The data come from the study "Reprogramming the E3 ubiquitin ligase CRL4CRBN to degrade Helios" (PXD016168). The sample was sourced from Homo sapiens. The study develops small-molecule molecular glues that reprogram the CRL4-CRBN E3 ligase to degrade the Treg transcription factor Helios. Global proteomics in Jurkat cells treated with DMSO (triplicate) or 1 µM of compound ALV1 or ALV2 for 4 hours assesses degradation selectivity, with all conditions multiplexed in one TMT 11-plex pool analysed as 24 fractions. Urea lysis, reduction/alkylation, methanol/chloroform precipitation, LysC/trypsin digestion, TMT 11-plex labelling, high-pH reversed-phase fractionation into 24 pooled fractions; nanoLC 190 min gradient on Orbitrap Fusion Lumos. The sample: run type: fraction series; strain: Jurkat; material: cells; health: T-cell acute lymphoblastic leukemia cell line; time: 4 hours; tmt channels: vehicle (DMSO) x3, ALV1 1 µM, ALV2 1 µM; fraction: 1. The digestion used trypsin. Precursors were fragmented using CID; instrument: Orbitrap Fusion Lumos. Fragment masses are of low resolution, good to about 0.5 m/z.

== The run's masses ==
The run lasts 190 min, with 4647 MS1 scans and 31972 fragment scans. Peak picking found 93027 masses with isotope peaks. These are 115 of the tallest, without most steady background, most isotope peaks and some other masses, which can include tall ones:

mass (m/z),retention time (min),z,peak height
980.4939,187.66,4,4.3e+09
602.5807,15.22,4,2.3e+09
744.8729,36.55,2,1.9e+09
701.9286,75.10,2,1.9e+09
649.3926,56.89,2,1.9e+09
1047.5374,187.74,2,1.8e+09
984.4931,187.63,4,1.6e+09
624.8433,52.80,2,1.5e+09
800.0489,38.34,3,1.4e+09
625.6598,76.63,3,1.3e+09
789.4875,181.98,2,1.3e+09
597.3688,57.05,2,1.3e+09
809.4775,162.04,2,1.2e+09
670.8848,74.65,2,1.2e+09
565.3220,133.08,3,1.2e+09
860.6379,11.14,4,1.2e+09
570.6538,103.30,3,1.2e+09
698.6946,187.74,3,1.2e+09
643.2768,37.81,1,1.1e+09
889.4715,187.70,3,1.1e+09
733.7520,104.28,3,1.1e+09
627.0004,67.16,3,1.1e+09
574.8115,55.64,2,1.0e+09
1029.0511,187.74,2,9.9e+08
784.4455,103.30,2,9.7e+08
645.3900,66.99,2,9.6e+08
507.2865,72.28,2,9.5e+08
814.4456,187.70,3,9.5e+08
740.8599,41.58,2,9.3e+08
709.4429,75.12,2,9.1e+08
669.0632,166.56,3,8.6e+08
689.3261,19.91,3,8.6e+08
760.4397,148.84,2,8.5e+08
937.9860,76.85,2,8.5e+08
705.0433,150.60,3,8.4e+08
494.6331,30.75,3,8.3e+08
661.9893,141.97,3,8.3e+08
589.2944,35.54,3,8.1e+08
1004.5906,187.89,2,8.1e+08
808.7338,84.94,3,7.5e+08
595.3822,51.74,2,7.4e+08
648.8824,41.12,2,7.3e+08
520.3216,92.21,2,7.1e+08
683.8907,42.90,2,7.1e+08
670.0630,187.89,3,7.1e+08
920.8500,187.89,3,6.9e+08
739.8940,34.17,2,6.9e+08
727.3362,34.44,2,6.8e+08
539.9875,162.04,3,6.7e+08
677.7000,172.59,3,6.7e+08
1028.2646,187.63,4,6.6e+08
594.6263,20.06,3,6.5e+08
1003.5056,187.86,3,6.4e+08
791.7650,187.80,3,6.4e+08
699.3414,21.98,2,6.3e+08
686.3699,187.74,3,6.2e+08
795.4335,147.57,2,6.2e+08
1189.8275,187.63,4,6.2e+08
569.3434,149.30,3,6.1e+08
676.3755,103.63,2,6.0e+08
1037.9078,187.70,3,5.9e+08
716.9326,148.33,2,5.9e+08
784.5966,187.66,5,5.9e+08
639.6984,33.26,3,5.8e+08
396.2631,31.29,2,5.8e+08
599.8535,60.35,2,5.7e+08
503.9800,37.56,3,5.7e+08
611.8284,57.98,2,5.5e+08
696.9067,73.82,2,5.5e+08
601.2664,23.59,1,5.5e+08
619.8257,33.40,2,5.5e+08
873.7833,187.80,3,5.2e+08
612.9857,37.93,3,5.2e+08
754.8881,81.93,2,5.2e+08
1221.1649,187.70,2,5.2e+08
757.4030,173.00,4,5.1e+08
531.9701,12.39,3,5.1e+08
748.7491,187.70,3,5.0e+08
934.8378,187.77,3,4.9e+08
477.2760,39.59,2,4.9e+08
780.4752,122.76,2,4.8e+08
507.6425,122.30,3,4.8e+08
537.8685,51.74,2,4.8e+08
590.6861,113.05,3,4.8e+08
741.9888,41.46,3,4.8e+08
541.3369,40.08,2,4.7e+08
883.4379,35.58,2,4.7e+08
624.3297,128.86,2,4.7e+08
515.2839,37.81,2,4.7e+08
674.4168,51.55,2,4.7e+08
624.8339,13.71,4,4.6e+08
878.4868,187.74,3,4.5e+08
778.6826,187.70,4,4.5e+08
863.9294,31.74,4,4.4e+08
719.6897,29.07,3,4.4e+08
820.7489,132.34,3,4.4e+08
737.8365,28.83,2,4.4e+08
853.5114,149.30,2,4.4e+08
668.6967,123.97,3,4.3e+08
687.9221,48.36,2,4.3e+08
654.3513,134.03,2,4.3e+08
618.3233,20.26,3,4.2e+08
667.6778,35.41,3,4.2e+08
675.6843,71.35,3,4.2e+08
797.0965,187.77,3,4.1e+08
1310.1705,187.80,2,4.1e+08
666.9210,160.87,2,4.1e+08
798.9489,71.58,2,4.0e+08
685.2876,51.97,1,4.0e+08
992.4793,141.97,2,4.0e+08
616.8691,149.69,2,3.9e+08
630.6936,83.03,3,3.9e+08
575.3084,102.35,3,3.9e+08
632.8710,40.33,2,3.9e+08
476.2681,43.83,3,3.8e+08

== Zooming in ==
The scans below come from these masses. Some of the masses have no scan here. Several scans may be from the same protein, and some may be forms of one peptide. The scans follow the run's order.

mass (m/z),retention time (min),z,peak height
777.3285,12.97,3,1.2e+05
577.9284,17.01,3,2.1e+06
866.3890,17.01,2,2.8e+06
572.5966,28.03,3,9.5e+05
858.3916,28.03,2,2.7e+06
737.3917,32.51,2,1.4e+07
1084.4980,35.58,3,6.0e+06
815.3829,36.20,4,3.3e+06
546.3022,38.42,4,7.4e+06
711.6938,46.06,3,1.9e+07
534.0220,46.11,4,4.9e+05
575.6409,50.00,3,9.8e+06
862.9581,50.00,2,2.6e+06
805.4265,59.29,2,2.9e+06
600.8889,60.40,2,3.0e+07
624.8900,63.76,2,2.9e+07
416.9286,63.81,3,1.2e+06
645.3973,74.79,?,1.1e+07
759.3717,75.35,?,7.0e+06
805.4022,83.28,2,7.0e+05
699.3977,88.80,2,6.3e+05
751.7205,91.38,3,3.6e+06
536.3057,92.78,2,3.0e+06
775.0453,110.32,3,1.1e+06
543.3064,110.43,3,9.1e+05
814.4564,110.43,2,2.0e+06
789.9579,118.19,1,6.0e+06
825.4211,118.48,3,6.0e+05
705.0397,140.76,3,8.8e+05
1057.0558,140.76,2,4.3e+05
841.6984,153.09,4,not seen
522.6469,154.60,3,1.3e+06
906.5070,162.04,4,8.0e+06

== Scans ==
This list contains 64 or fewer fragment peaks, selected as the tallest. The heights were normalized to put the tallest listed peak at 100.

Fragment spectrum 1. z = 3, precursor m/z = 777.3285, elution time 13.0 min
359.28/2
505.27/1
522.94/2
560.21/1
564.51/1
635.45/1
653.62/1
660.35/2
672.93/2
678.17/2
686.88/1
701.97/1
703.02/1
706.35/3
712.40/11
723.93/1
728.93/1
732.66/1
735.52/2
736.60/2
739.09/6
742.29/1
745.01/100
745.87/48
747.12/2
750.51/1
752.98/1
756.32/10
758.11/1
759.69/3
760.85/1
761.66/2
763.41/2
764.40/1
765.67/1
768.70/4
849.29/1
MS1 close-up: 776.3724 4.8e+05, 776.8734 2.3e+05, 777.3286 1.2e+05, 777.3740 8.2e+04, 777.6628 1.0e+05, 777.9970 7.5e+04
Sequence: (+229.16)-DSDSM(+15.99)EDTGHYSINDENR
How sure: 0.35
Runners-up: none
Identified fragments: none made

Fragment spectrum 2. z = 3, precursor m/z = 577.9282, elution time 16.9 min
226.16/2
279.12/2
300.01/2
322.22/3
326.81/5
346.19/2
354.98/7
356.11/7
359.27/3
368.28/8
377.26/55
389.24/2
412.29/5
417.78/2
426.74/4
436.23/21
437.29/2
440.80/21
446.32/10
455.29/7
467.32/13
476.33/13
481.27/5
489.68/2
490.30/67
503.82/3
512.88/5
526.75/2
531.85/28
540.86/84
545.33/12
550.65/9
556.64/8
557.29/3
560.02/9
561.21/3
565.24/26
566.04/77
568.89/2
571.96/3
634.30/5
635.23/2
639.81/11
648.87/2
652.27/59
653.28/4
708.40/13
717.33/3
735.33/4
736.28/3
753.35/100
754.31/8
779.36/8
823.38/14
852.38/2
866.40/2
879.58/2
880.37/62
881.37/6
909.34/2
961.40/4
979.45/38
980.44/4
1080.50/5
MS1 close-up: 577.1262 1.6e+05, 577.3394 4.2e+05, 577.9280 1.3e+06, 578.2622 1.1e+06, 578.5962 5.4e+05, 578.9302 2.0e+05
Sequence: (+229.16)-EDAYDGVTSENM(+15.99)R
How sure: 0.99
Runners-up: none
Identified fragments:
322.22 → y2
359.27 → b1
377.26 → y6++
426.74 → y7++
436.23 → y3
437.29 → y3 M+1
440.80 → b6++
446.32 → a2 or y8-H2O++
455.29 → y8++
481.27 → b7-H2O++
490.30 → b7++
512.88 → y9++
531.85 → b8-H2O++
540.86 → b8++
545.33 → b3
565.24 → y4
634.30 → y5-H2O
639.81 → b10-H2O++
652.27 → y5
653.28 → y5 M+1
708.40 → b4
735.33 → y6-H2O
753.35 → y6
754.31 → y6 M+1
779.36 → b12++
823.38 → b5
852.38 → y7
880.37 → b6
881.37 → b6 M+1
909.34 → y8
979.45 → b7
980.44 → b7 M+1
1080.50 → b8

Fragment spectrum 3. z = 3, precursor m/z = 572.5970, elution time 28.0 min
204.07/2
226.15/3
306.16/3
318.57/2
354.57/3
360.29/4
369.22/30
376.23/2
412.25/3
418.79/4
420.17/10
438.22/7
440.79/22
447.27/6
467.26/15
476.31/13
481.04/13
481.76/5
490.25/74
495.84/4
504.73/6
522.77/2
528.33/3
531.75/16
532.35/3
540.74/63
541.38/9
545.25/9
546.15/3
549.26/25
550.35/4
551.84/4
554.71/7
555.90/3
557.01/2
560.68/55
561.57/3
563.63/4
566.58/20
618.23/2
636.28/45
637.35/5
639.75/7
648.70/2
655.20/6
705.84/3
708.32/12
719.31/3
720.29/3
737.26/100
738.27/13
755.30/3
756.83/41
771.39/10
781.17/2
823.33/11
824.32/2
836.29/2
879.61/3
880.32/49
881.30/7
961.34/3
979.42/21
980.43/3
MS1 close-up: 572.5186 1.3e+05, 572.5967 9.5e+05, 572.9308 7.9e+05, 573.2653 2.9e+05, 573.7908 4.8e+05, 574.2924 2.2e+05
Compared with scan 2, the neutral mass is about 15.99 Da lighter. The peaks in common include scan 2's b3, b4, b5, b6, b6++, b7, b7++ and b8++. Moved by the same mass, divided by the ion's charge: scan 2's b12++ to 771.39, y2 to 306.16, y3 to 420.17, y4 to 549.26, y5 to 636.28.
Sequence: (+229.16)-EDAYDGVTSENMR
How sure: 0.99
Runners-up: none
Identified fragments:
306.16 → y2
318.57 → y5++
369.22 → y6++
418.79 → y7++
420.17 → y3
440.79 → b6++
447.27 → y8++
490.25 → b7++
504.73 → y9++
531.75 → b8-H2O++
540.74 → b8++
545.25 → b3
546.15 → b3 M+1
549.26 → y4
550.35 → y4 M+1
566.58 → prec-H2O+++
618.23 → y5-H2O
636.28 → y5
637.35 → y5 M+1
705.84 → b11++
708.32 → b4
719.31 → y6-H2O
720.29 → y6-NH3
737.26 → y6
738.27 → y6 M+1
771.39 → b12++
823.33 → b5
824.32 → b5 M+1
836.29 → y7
880.32 → b6
881.30 → b6 M+1
979.42 → b7
980.43 → b7 M+1

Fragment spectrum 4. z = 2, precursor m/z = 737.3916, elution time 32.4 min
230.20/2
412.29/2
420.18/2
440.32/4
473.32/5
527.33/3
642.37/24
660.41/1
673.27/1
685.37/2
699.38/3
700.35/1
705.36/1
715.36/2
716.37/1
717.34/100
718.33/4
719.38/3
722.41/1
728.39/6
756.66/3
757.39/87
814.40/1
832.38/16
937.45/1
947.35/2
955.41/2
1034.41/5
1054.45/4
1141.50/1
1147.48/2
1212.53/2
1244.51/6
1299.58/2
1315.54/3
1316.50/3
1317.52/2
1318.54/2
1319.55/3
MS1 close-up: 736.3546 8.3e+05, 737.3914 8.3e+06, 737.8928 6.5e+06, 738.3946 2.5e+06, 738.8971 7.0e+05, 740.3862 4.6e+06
Sequence: (+229.16)-PLSDDPTVSASR
How sure: 0.99
Runners-up: none
Identified fragments:
412.29 → a2
420.18 → y4
440.32 → b2
527.33 → b3
642.37 → b4
699.38 → y7-H2O
717.34 → y7
718.33 → y7 M+1
728.39 → prec-H2O++
757.39 → b5
814.40 → y8-H2O
832.38 → y8
937.45 → b7-H2O
947.35 → y9
955.41 → b7
1034.41 → y10
1054.45 → b8
1299.58 → b11

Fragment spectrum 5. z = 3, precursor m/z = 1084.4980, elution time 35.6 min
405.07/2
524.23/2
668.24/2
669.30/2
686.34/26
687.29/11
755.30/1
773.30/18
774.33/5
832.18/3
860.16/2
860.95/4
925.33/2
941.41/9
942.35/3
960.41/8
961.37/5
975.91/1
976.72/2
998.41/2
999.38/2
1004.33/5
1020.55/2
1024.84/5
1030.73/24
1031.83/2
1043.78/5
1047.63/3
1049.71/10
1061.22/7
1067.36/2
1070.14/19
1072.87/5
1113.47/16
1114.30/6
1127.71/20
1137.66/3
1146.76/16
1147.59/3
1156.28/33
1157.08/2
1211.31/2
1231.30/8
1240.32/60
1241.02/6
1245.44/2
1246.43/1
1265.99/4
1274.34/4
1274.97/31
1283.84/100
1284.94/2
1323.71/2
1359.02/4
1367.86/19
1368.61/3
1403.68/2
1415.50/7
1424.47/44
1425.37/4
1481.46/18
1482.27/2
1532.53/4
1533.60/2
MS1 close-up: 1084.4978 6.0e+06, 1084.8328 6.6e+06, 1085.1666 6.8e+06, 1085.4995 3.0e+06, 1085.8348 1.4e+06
Sequence: (+229.16)-EQAEGSEPTSGTEGPEHSVN(+0.98)GPASPALNQGS
How sure: 0.95
Runners-up: none
Identified fragments:
405.07 → y4
668.24 → y7-H2O
686.34 → y7
773.30 → y8
941.41 → y10
960.41 → b7
961.37 → b7 M+1
998.41 → y11
1020.55 → b18++
1047.63 → y22++
1070.14 → b19++
1113.47 → y12
1114.30 → y12 M+1
1127.71 → b20++
1137.66 → y24-H2O++
1146.76 → y24++
1156.28 → b21++
1240.32 → b23++
1283.84 → b24++
1367.86 → b26++
1403.68 → b12
1424.47 → b27++
1481.46 → b28++
1532.53 → b13
1533.60 → b13 M+1

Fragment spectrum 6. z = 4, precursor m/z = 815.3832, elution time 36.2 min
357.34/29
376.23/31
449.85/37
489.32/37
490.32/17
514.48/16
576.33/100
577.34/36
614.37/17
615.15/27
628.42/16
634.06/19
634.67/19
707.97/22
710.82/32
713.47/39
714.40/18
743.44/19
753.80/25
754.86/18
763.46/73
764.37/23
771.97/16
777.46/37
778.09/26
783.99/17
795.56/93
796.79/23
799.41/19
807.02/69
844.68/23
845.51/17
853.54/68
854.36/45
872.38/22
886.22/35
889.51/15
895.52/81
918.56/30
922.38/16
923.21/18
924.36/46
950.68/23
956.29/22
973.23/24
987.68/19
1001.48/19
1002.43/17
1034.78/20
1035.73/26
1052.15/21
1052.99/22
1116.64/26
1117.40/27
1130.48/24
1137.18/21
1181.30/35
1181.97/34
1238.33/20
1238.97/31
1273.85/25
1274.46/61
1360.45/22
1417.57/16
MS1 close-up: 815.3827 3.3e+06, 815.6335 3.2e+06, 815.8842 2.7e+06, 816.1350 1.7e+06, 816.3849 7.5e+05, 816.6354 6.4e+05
Sequence: (+229.16)-IAAEEEEENDGHYQEEEEGGAHSLK(+229.16)
How sure: 0.99
Runners-up: none
Identified fragments:
357.34 → y4++
376.23 → y1
449.85 → y7++
489.32 → y2
514.48 → y8++
576.33 → y3
577.34 → y3 M+1
614.37 → b4
615.15 → y14+++
634.06 → y15+++
707.97 → y11++
713.47 → y4
714.40 → y4 M+1
743.44 → b5
771.97 → y12++
777.46 → b12++
853.54 → y13++
872.38 → b6
923.21 → b14++
924.36 → b23+++
950.68 → y15++
987.68 → b15++
1001.48 → b7
1052.15 → b16++
1116.64 → b17++
1130.48 → b8
1181.30 → b18++
1238.33 → b20++
1273.85 → b21++

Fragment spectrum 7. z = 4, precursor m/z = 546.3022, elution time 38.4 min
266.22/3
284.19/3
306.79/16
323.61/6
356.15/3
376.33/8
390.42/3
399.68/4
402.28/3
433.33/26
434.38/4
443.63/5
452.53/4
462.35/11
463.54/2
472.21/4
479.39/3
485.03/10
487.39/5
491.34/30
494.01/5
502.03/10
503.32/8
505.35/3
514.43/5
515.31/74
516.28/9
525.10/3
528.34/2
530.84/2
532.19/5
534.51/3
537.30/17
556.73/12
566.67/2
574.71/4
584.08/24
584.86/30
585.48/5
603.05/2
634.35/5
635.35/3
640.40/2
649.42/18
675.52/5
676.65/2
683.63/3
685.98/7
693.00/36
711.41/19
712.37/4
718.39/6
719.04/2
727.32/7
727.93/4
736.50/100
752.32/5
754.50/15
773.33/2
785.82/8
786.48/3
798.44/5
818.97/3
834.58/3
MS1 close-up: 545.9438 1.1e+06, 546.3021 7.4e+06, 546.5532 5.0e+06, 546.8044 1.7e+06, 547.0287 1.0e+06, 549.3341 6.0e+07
Sequence: (+229.16)-DGIPVSSEAERHELGK(+229.16)
How sure: 0.99
Runners-up: none
Identified fragments:
306.79 → b4++
376.33 → y1
402.28 → b2
433.33 → y2
434.38 → y2 M+1
462.35 → y10+++
485.03 → y6++
491.34 → y11+++
515.31 → b3
516.28 → b3 M+1
556.73 → y13+++
584.86 → y8++
649.42 → y9++
675.52 → y4
676.65 → y4 M+1
693.00 → y10++
711.41 → b5
712.37 → b5 M+1
736.50 → y11++
754.50 → b12++
798.44 → b6

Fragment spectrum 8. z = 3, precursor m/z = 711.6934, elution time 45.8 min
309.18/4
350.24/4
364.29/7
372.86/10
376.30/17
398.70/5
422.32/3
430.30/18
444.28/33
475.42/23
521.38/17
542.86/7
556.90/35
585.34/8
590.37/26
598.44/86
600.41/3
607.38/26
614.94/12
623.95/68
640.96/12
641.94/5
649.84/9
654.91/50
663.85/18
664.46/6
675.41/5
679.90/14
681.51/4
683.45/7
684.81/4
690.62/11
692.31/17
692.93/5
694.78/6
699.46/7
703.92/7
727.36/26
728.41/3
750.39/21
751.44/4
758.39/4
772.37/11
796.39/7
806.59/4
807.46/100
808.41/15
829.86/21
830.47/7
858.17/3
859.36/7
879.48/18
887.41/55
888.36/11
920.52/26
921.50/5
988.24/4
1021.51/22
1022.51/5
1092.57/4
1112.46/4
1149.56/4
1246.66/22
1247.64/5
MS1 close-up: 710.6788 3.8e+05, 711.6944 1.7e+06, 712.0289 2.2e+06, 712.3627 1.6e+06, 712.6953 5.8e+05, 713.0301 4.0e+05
Sequence: (+229.16)-SLC(+57.02)HC(+57.02)PGATIGC(+57.02)DVK(+229.16)
How sure: 0.99
Runners-up: none
Identified fragments:
364.29 → b4++
376.30 → y1
430.30 → b2
444.28 → b5++
475.42 → y2
521.38 → b7++
556.90 → b8++
590.37 → y3 or b3
598.44 → b9-H2O++
607.38 → b9++
614.94 → y10-H2O++
623.95 → y10++
654.91 → b10-H2O++
663.85 → b10++
683.45 → b11-H2O++
692.31 → b11++
703.92 → y11++
727.36 → b4
728.41 → b4 M+1
750.39 → y4
751.44 → y4 M+1
772.37 → b12++ or y12++
807.46 → y5
808.41 → y5 M+1
829.86 → b13++
879.48 → b14++
887.41 → b5
888.36 → b5 M+1
920.52 → y6
921.50 → y6 M+1
1021.51 → y7
1022.51 → y7 M+1
1092.57 → y8
1112.46 → b8
1149.56 → y9
1246.66 → y10
1247.64 → y10 M+1

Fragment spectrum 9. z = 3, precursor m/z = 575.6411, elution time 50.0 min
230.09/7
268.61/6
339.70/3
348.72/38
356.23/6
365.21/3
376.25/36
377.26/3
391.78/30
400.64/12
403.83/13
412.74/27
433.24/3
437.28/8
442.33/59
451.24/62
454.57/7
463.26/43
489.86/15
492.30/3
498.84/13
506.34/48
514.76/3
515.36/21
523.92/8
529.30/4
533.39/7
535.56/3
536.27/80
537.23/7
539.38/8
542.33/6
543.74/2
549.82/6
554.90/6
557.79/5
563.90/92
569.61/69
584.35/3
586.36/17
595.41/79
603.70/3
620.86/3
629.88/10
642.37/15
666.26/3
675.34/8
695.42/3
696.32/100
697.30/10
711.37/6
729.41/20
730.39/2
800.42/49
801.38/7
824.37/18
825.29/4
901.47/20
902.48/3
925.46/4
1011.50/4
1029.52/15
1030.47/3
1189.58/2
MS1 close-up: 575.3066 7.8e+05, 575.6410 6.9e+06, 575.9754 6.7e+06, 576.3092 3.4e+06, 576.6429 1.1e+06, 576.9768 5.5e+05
Sequence: (+229.16)-VAELSATQC(+57.02)C(+57.02)K(+229.16)
How sure: 0.99
Runners-up: none
Identified fragments:
268.61 → y2++
348.72 → y3++
356.23 → b5-H2O++
365.21 → b5++
376.25 → y1
377.26 → y1 M+1
391.78 → b6-H2O++
400.64 → b6++
412.74 → y4++
442.33 → b7-H2O++
451.24 → b7++
463.26 → y5++
489.86 → y6-H2O++
498.84 → y6++
506.34 → b8-H2O++
515.36 → b8++
529.30 → b3
536.27 → y2
537.23 → y2 M+1
542.33 → y7++
569.61 → prec-H2O+++
586.36 → b9-H2O++
595.41 → b9++
642.37 → b4
666.26 → b10-H2O++
675.34 → b10++
696.32 → y3
697.30 → y3 M+1
711.37 → b5-H2O
729.41 → b5
730.39 → b5 M+1
800.42 → b6
801.38 → b6 M+1
824.37 → y4
825.29 → y4 M+1
901.47 → b7
902.48 → b7 M+1
925.46 → y5
1011.50 → b8-H2O
1029.52 → b8
1030.47 → b8 M+1
1189.58 → b9

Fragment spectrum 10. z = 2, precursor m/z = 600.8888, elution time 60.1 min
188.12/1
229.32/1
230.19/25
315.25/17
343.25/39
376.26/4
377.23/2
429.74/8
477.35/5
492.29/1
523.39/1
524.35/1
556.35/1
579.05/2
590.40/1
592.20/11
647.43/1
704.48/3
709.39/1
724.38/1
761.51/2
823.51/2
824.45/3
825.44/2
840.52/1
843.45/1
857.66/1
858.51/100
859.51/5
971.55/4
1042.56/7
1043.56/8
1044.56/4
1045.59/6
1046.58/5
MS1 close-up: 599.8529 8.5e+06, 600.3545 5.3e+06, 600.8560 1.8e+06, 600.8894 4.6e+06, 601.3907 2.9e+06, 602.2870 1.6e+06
Sequence: (+229.16)-IPGGGITK(+229.16)
How sure: 0.99
Runners-up: none
Identified fragments:
315.25 → a1
343.25 → b1
376.26 → y1
429.74 → y7++
477.35 → y2
590.40 → y3
592.20 → prec-H2O++
704.48 → y5
761.51 → y6
840.52 → y7-H2O
858.51 → y7
859.51 → y7 M+1

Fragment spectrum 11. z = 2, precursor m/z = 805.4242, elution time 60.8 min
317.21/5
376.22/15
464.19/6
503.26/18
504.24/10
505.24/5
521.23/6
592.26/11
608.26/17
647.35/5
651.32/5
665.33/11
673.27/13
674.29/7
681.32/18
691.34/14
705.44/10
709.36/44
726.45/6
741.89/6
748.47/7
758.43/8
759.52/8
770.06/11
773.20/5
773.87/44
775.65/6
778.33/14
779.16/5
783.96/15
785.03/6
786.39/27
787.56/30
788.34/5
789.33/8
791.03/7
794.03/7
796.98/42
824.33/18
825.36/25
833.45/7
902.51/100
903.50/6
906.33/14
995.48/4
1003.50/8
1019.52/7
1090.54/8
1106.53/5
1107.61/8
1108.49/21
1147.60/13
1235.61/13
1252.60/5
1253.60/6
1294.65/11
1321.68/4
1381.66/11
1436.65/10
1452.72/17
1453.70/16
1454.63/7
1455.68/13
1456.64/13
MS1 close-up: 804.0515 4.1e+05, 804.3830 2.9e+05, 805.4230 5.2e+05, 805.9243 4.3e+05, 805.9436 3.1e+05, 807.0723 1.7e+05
Sequence: (+229.16)-TGDLGIPPNPEDR
How sure: 0.90
Runners-up: none
Identified fragments:
503.26 → b3
673.27 → b5
674.29 → b5 M+1
758.43 → a6
786.39 → b6
824.33 → y7
1090.54 → y10-NH3
1107.61 → y10

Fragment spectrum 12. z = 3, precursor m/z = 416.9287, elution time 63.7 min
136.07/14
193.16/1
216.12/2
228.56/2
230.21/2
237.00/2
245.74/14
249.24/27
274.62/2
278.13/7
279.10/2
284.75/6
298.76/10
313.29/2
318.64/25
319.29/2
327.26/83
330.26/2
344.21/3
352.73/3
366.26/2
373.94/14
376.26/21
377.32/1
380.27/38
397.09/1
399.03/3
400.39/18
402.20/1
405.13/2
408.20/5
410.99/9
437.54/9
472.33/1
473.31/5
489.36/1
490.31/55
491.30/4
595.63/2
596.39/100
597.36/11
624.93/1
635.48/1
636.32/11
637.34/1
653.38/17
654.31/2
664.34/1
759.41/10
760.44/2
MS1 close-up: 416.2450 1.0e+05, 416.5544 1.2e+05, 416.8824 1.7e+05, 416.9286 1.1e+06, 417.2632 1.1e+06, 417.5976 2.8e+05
Sequence: (+229.16)-GLPVYNK(+229.16)
How sure: 0.95
Runners-up: none
Identified fragments:
136.07 → imm. Y
245.74 → y2++
249.24 → b3++
298.76 → b4++
327.26 → y3++
376.26 → y1
377.32 → y1 M+1
380.27 → b5++
400.39 → b2
410.99 → prec-H2O+++
437.54 → b6++
490.31 → y2
491.30 → y2 M+1
596.39 → b4
597.36 → b4 M+1
636.32 → y3-NH3
637.34 → y3-NH3 M+1
653.38 → y3
654.31 → y3 M+1
759.41 → b5
760.44 → b5 M+1

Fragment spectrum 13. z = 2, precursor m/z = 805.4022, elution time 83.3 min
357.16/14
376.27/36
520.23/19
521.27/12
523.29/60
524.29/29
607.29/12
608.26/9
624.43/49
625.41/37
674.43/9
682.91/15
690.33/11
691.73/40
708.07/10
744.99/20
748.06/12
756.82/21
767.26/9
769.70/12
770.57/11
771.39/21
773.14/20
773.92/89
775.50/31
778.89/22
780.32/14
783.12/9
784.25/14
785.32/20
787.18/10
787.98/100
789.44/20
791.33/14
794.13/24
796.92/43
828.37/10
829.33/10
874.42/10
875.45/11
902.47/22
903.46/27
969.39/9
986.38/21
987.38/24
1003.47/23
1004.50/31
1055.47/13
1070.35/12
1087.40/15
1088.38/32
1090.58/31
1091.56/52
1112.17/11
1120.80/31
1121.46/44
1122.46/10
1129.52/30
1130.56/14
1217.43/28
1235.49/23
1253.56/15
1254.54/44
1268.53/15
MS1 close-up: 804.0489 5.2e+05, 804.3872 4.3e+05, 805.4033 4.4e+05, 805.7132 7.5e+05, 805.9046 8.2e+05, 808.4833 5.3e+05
Sequence: DLQYSTDYTFK(+229.16)
How sure: 0.99
Runners-up: none
Identified fragments:
357.16 → b3
376.27 → y1
520.23 → b4
523.29 → y2
607.29 → b5
624.43 → y3
690.33 → b6-H2O
691.73 → y9++
748.06 → y10++
902.47 → y5
969.39 → b8-NH3
986.38 → b8
1003.47 → y6
1070.35 → b9-NH3
1087.40 → b9
1090.58 → y7
1217.43 → b10-NH3
1253.56 → y8

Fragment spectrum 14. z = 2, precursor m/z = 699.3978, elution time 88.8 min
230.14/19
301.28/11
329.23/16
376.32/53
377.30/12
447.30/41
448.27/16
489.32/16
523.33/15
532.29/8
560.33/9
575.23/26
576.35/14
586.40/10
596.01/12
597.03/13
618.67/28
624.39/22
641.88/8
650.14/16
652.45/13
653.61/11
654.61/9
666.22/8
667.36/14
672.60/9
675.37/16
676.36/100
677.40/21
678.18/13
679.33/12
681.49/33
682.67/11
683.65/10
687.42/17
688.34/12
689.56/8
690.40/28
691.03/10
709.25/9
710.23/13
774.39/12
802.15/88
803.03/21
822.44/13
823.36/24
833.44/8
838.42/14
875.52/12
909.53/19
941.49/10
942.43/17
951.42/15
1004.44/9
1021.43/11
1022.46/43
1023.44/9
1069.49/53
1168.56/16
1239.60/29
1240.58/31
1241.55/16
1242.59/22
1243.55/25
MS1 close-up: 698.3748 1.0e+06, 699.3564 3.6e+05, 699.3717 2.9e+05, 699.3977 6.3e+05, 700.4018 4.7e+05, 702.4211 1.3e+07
Sequence: (+229.16)-VC(+57.02)AS(+27.99)VTFK(+229.16)
How sure: 0.90
Runners-up: none
Identified fragments:
301.28 → a1
329.23 → b1
376.32 → y1
377.30 → y1 M+1
489.32 → b2
523.33 → y2
532.29 → a3
560.33 → b3
624.39 → y3
675.37 → b4
690.40 → prec-H2O++
774.39 → b5
838.42 → y5
875.52 → b6
909.53 → y6
1004.44 → b7-H2O
1022.46 → b7
1023.44 → b7 M+1
1069.49 → y7

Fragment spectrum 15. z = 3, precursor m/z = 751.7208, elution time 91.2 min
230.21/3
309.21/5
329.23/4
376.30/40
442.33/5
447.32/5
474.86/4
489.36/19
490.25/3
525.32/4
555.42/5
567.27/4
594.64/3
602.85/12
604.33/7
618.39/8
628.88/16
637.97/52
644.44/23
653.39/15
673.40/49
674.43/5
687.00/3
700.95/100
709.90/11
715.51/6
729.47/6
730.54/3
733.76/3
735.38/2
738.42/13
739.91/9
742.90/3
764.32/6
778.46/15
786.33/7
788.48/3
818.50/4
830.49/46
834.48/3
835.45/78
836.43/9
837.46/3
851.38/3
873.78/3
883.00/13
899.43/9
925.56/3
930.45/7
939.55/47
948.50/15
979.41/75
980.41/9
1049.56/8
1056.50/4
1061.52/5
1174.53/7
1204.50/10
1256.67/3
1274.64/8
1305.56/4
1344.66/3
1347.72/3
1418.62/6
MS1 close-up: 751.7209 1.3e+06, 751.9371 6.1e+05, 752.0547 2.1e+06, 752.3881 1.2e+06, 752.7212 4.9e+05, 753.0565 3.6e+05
Sequence: (+229.16)-C(+57.02)TLC(+57.02)SQPGATIGC(+57.02)EIK(+229.16)
How sure: 0.99
Runners-up: none
Identified fragments:
376.30 → y1
474.86 → y6++
489.36 → y2
490.25 → y2 M+1
525.32 → y7++
567.27 → b8++
602.85 → b9++
604.33 → b3
618.39 → y3
628.88 → y10-H2O++
637.97 → y10++
644.44 → b10-H2O++
653.39 → b10++
700.95 → b11-H2O++
709.90 → b11++
729.47 → b12-H2O++
738.42 → b12++
764.32 → b4
778.46 → y4
835.45 → y5
836.43 → y5 M+1
851.38 → b5
883.00 → b14++
939.55 → b15++
948.50 → y6
979.41 → b6
980.41 → b6 M+1
1049.56 → y7
1204.50 → b9
1256.67 → y10-H2O
1274.64 → y10
1305.56 → b10
1418.62 → b11

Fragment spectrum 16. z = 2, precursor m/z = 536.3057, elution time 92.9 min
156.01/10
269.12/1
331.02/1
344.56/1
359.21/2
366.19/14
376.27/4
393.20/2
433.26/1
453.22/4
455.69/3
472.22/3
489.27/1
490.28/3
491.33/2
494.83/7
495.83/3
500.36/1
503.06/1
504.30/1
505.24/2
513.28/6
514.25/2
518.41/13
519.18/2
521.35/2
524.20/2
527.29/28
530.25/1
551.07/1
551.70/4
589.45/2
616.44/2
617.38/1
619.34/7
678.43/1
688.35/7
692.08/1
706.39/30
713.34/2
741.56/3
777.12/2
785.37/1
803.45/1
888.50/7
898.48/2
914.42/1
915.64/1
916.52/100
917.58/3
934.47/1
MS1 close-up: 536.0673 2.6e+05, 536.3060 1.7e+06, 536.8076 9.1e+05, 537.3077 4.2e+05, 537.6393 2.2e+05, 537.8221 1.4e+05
Sequence: (+229.16)-ELFSPLH
How sure: 0.99
Runners-up: none
Identified fragments:
156.01 → y1
366.19 → y3
453.22 → y4
472.22 → b2
527.29 → prec-H2O++
619.34 → b3
688.35 → b4-H2O
706.39 → b4
888.50 → a6
916.52 → b6
917.58 → b6 M+1

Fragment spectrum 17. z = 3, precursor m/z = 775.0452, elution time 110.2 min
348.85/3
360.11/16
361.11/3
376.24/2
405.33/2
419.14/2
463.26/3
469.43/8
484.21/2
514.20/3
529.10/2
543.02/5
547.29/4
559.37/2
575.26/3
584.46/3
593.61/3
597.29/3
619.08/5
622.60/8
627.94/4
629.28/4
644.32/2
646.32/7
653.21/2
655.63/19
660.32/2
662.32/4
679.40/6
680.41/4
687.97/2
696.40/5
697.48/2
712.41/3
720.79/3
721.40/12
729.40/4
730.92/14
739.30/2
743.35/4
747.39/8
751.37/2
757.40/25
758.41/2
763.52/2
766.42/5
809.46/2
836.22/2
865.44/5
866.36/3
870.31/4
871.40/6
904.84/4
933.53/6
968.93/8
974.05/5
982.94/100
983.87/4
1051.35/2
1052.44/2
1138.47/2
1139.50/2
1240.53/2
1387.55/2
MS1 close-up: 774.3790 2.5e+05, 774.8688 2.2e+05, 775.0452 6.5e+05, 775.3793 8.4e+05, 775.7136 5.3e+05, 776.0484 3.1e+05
Sequence: (+229.16)-EVTHIQFTSWPDHGVPED
How sure: 0.99
Runners-up: none
Identified fragments:
360.11 → y3
361.11 → y3 M+1
559.37 → b3
622.60 → b14+++ or y16+++
653.21 → y6
655.63 → b15+++ or y17+++
696.40 → b4
697.48 → b4 M+1
730.92 → b17+++
809.46 → b5
865.44 → y8
866.36 → y8 M+1
982.94 → y17++ or b15++
1051.35 → y9
1138.47 → y10

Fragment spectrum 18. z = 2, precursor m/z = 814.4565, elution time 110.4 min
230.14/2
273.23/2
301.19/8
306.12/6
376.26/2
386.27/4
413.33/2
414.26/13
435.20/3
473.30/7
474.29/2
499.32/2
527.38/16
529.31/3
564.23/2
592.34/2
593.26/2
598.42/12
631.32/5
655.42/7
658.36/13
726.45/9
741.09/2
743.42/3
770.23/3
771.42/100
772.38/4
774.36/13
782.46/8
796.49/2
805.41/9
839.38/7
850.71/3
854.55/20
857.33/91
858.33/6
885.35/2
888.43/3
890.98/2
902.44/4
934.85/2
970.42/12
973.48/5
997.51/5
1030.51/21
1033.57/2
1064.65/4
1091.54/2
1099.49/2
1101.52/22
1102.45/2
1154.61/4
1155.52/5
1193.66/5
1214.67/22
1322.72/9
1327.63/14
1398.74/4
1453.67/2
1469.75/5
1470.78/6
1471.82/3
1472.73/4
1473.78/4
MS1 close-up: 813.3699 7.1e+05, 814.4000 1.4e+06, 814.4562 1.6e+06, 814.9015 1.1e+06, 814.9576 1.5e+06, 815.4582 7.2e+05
Sequence: (+229.16)-AILAGAQPIEEMR
How sure: 0.99
Runners-up: none
Identified fragments:
273.23 → a1
301.19 → b1
306.12 → y2
386.27 → a2
414.26 → b2
435.20 → y3
499.32 → a3
527.38 → b3
564.23 → y4
598.42 → b4
655.42 → b5
726.45 → b6
774.36 → y6
805.41 → prec-H2O++
854.55 → b7
885.35 → y7-NH3
902.44 → y7
973.48 → y8
1030.51 → y9
1064.65 → b9
1101.52 → y10
1102.45 → y10 M+1
1193.66 → b10
1214.67 → y11
1322.72 → b11
1327.63 → y12
1453.67 → b12

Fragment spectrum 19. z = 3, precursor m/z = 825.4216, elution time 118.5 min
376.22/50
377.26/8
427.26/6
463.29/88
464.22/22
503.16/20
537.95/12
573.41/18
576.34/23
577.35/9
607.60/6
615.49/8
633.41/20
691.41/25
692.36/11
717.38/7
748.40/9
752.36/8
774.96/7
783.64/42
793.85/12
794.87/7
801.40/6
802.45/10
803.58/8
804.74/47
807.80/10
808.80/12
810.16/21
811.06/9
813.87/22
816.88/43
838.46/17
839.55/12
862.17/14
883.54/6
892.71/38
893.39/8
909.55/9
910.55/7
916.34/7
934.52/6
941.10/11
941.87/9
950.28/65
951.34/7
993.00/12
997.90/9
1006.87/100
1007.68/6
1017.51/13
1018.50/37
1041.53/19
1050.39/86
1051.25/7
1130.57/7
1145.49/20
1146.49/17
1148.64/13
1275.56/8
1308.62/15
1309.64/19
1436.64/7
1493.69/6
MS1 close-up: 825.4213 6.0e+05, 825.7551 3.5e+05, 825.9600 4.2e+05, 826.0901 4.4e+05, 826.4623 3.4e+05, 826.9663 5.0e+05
Sequence: (+229.16)-QTIDN(+0.98)SQGAYQEAFDISK(+229.16)
How sure: 0.50
Runners-up: (+229.16)-Q(+0.98)TIDNSQGAYQEAFDISK(+229.16) 0.25; (+229.16)-QTIDNSQ(+0.98)GAYQEAFDISK(+229.16) 0.20
The peaks do not settle the modification site.
Identified fragments (top candidate):
376.22 → y1
377.26 → y1 M+1
463.29 → y2
464.22 → y2 M+1
537.95 → b8++
573.41 → b9++
576.34 → y3
577.35 → y3 M+1
691.41 → y4
692.36 → y4 M+1
783.64 → b12++
793.85 → y12++
802.45 → b5
838.46 → y5
883.54 → b14-H2O++
892.71 → b14++
909.55 → y6
941.10 → b15-H2O++
950.28 → b15++
1006.87 → b16++
1017.51 → b7
1050.39 → b17++
1145.49 → b9
1146.49 → b9 M+1
1148.64 → y8-H2O
1308.62 → b10
1436.64 → b11

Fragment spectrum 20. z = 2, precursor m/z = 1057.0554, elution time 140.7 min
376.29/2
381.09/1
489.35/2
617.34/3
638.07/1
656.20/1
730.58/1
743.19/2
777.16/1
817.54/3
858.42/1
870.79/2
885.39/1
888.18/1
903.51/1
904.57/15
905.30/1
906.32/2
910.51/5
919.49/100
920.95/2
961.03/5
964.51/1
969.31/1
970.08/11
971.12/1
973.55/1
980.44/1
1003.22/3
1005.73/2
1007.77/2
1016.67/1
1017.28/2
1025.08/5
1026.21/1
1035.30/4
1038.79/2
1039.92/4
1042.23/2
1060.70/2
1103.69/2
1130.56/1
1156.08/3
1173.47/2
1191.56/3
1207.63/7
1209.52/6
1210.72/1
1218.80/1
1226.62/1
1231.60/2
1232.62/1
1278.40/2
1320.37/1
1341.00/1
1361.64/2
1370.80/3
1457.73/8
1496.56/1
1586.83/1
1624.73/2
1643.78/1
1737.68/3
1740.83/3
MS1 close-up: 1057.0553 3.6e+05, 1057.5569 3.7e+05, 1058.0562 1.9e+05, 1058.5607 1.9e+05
Sequence: SSTPPGESYFGVSSLQLK(+229.16)
How sure: 0.99
Runners-up: none
Identified fragments:
376.29 → y1
617.34 → y3
817.54 → y5
870.79 → y14++
904.57 → y6
910.51 → y15-H2O++
919.49 → y15++
961.03 → y16-H2O++
970.08 → y16++
1035.30 → b10-H2O
1191.56 → b12-H2O
1207.63 → y9
1209.52 → b12
1210.72 → b12 M+1
1370.80 → y10
1457.73 → y11
1737.68 → b17
1740.83 → y14

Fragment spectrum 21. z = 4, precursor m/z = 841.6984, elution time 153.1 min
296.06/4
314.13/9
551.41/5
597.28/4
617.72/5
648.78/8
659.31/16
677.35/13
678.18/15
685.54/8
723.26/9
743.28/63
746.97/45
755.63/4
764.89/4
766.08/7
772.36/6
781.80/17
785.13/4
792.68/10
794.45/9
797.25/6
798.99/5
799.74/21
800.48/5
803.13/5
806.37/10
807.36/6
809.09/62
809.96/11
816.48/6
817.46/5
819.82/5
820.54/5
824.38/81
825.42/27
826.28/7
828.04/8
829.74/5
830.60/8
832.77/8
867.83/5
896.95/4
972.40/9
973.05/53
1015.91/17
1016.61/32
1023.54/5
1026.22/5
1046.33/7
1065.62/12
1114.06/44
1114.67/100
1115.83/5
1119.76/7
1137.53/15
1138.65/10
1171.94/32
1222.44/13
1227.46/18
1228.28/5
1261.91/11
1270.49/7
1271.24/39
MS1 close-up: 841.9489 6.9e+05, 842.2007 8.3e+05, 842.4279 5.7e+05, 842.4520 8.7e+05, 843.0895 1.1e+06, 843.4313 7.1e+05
Sequence: (+229.16)-STASTFPTDPVSPLTTTLSLAHHSSAALPAR
How sure: 0.99
Runners-up: none
Identified fragments:
648.78 → y19+++
659.31 → b5-H2O or y13++
677.35 → b5
685.54 → y7
743.28 → y22+++
772.36 → y8
781.80 → y23+++
806.37 → b6-H2O
807.36 → b6-H2O M+1
824.38 → b6
825.42 → b6 M+1
972.40 → y19++
1015.91 → y20++
1046.33 → y10
1065.62 → y21++
1114.06 → y22++
1137.53 → b9
1138.65 → b9 M+1
1171.94 → y23++
1222.44 → y24++
1261.91 → y25-H2O++

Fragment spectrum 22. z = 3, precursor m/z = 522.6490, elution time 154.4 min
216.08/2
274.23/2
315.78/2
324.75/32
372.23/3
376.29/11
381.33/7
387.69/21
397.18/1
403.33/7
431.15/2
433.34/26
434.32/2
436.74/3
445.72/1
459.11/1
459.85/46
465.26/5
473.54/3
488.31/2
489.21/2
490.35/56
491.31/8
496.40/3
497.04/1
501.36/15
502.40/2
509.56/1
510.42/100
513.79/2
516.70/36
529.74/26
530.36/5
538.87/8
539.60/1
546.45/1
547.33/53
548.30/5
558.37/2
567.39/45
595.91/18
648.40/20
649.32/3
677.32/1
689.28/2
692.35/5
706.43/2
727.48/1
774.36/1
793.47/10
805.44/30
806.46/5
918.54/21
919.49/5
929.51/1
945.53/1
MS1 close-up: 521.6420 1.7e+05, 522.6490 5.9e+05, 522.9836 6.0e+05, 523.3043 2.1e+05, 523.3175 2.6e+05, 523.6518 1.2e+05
Sequence: (+229.16)-LSDFLITGGGK(+229.16)
How sure: 0.99
Runners-up: none
Identified fragments:
324.75 → y5++
372.23 → y6-H2O++
376.29 → y1
381.33 → y6++
403.33 → b5++
433.34 → y2
434.32 → y2 M+1
459.85 → b6++
490.35 → y3
491.31 → y3 M+1
501.36 → b7-H2O++
510.42 → b7++
516.70 → prec-H2O+++
529.74 → b8-H2O++
538.87 → b8++
547.33 → y4
548.30 → y4 M+1
558.37 → b9-H2O++
567.39 → b9++
595.91 → b10++
648.40 → y5
649.32 → y5 M+1
692.35 → b4
805.44 → b5
806.46 → b5 M+1
918.54 → b6
919.49 → b6 M+1

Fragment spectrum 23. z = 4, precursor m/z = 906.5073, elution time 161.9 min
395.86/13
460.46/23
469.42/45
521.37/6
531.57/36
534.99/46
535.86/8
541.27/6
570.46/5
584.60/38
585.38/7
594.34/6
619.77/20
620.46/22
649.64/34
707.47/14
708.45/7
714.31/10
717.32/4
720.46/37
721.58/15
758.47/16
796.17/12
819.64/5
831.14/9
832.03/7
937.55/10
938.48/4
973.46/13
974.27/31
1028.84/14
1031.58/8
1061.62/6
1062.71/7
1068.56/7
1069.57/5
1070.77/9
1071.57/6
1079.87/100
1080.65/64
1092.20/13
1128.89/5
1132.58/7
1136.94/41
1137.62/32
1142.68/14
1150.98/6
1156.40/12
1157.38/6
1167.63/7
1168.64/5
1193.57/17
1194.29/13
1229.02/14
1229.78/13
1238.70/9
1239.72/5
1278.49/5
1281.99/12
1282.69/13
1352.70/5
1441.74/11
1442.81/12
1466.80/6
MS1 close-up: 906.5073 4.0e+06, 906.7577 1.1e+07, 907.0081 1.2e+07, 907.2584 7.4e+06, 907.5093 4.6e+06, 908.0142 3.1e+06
Sequence: (+229.16)-HNLITEMVALNPDFK(+229.16)PPADYK(+229.16)PPATR
How sure: 0.99
Runners-up: none
Identified fragments:
469.42 → b6++
531.57 → y7++
534.99 → b7++
541.27 → y5
584.60 → b8++
594.34 → b3
619.77 → b9++
649.64 → y13+++
707.47 → b4
708.45 → b4 M+1
720.46 → y15+++
758.47 → y16+++
796.17 → y17+++
819.64 → y18+++
937.55 → b6
938.48 → b6 M+1
973.46 → y13++
1061.62 → y7
1068.56 → b7
1069.57 → b7 M+1
1070.77 → y15-H2O++
1079.87 → y15++
1136.94 → y16++
1167.63 → b8
1168.64 → b8 M+1
1193.57 → y17++
1229.02 → y18++
1238.70 → b9
1239.72 → b9 M+1
1278.49 → y19++
1281.99 → b19++
1441.74 → y11
1442.81 → y11 M+1

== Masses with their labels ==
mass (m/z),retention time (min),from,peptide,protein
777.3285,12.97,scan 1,(+229.16)-DSDSM(+15.99)EDTGHYSINDENR (only a guess),"DCAF8, if the peptide is right"
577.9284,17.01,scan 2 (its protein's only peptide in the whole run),(+229.16)-EDAYDGVTSENM(+15.99)R,TMEM106B (rests on one peptide)
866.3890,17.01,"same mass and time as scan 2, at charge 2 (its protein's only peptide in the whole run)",(+229.16)-EDAYDGVTSENM(+15.99)R,TMEM106B (rests on one peptide)
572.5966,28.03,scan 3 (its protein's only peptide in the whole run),(+229.16)-EDAYDGVTSENMR,TMEM106B (rests on one peptide)
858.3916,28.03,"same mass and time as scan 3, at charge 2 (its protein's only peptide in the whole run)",(+229.16)-EDAYDGVTSENMR,TMEM106B (rests on one peptide)
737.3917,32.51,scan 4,(+229.16)-PLSDDPTVSASR,PSMG2
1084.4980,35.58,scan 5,(+229.16)-EQAEGSEPTSGTEGPEHSVN(+0.98)GPASPALNQGS,PTPRC
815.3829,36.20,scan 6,(+229.16)-IAAEEEEENDGHYQEEEEGGAHSLK(+229.16),ATG2B
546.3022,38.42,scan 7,(+229.16)-DGIPVSSEAERHELGK(+229.16),ERGIC3
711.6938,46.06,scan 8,(+229.16)-SLC(+57.02)HC(+57.02)PGATIGC(+57.02)DVK(+229.16),PHF6
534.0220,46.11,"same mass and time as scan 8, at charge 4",(+229.16)-SLC(+57.02)HC(+57.02)PGATIGC(+57.02)DVK(+229.16),PHF6
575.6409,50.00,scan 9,(+229.16)-VAELSATQC(+57.02)C(+57.02)K(+229.16),DCAF8
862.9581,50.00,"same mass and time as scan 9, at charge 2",(+229.16)-VAELSATQC(+57.02)C(+57.02)K(+229.16),DCAF8
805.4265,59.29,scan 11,(+229.16)-TGDLGIPPNPEDR,SF1
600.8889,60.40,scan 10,(+229.16)-IPGGGITK(+229.16),PSMG2
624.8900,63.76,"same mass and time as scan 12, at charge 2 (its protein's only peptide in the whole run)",(+229.16)-GLPVYNK(+229.16),DDA1 (rests on one peptide)
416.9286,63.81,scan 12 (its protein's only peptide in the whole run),(+229.16)-GLPVYNK(+229.16),DDA1 (rests on one peptide)
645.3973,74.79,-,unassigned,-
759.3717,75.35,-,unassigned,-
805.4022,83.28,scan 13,DLQYSTDYTFK(+229.16),PTPRC
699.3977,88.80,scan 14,(+229.16)-VC(+57.02)AS(+27.99)VTFK(+229.16),CSE1L
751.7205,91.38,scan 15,(+229.16)-C(+57.02)TLC(+57.02)SQPGATIGC(+57.02)EIK(+229.16),PHF6
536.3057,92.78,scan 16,(+229.16)-ELFSPLH,PAFAH1B2 (or a close relative)
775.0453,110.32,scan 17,(+229.16)-EVTHIQFTSWPDHGVPED,PTPRC
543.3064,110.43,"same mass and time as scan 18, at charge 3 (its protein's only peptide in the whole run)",(+229.16)-AILAGAQPIEEMR,CKAP2 (rests on one peptide)
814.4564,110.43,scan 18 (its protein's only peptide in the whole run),(+229.16)-AILAGAQPIEEMR,CKAP2 (rests on one peptide)
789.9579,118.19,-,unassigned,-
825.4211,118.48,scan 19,(+229.16)-QTIDN(+0.98)SQGAYQEAFDISK(+229.16) (site uncertain),YWHAQ
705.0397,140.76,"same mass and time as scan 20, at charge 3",SSTPPGESYFGVSSLQLK(+229.16),SRRM2
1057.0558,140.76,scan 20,SSTPPGESYFGVSSLQLK(+229.16),SRRM2
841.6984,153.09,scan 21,(+229.16)-STASTFPTDPVSPLTTTLSLAHHSSAALPAR,PTPRC
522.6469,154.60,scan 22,(+229.16)-LSDFLITGGGK(+229.16),SIPA1L1
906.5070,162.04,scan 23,(+229.16)-HNLITEMVALNPDFK(+229.16)PPADYK(+229.16)PPATR,SF1

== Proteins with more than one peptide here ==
- Scans 4 and 10: 2 peptides of Proteasome assembly chaperone 2 (PSMG2, Q969U7). These scans cover residues 181-188 and 233-244 of its 264 residues.
- Scans 5, 13, 17 and 21: 4 peptides of Receptor-type tyrosine-protein phosphatase C (PTPRC, P08575). These scans cover residues 153-183, 543-553, 810-827 and 1276-1306 of its 1306 residues.
- Scans 8 and 15: 2 peptides of PHD finger protein 6 (PHF6, Q8IWS0). These scans cover residues 83-97 and 280-295 of its 365 residues.
- Scans 11 and 23: 2 peptides of Splicing factor 1 (SF1, Q15637). These scans cover residues 67-79 and 110-135 of its 639 residues.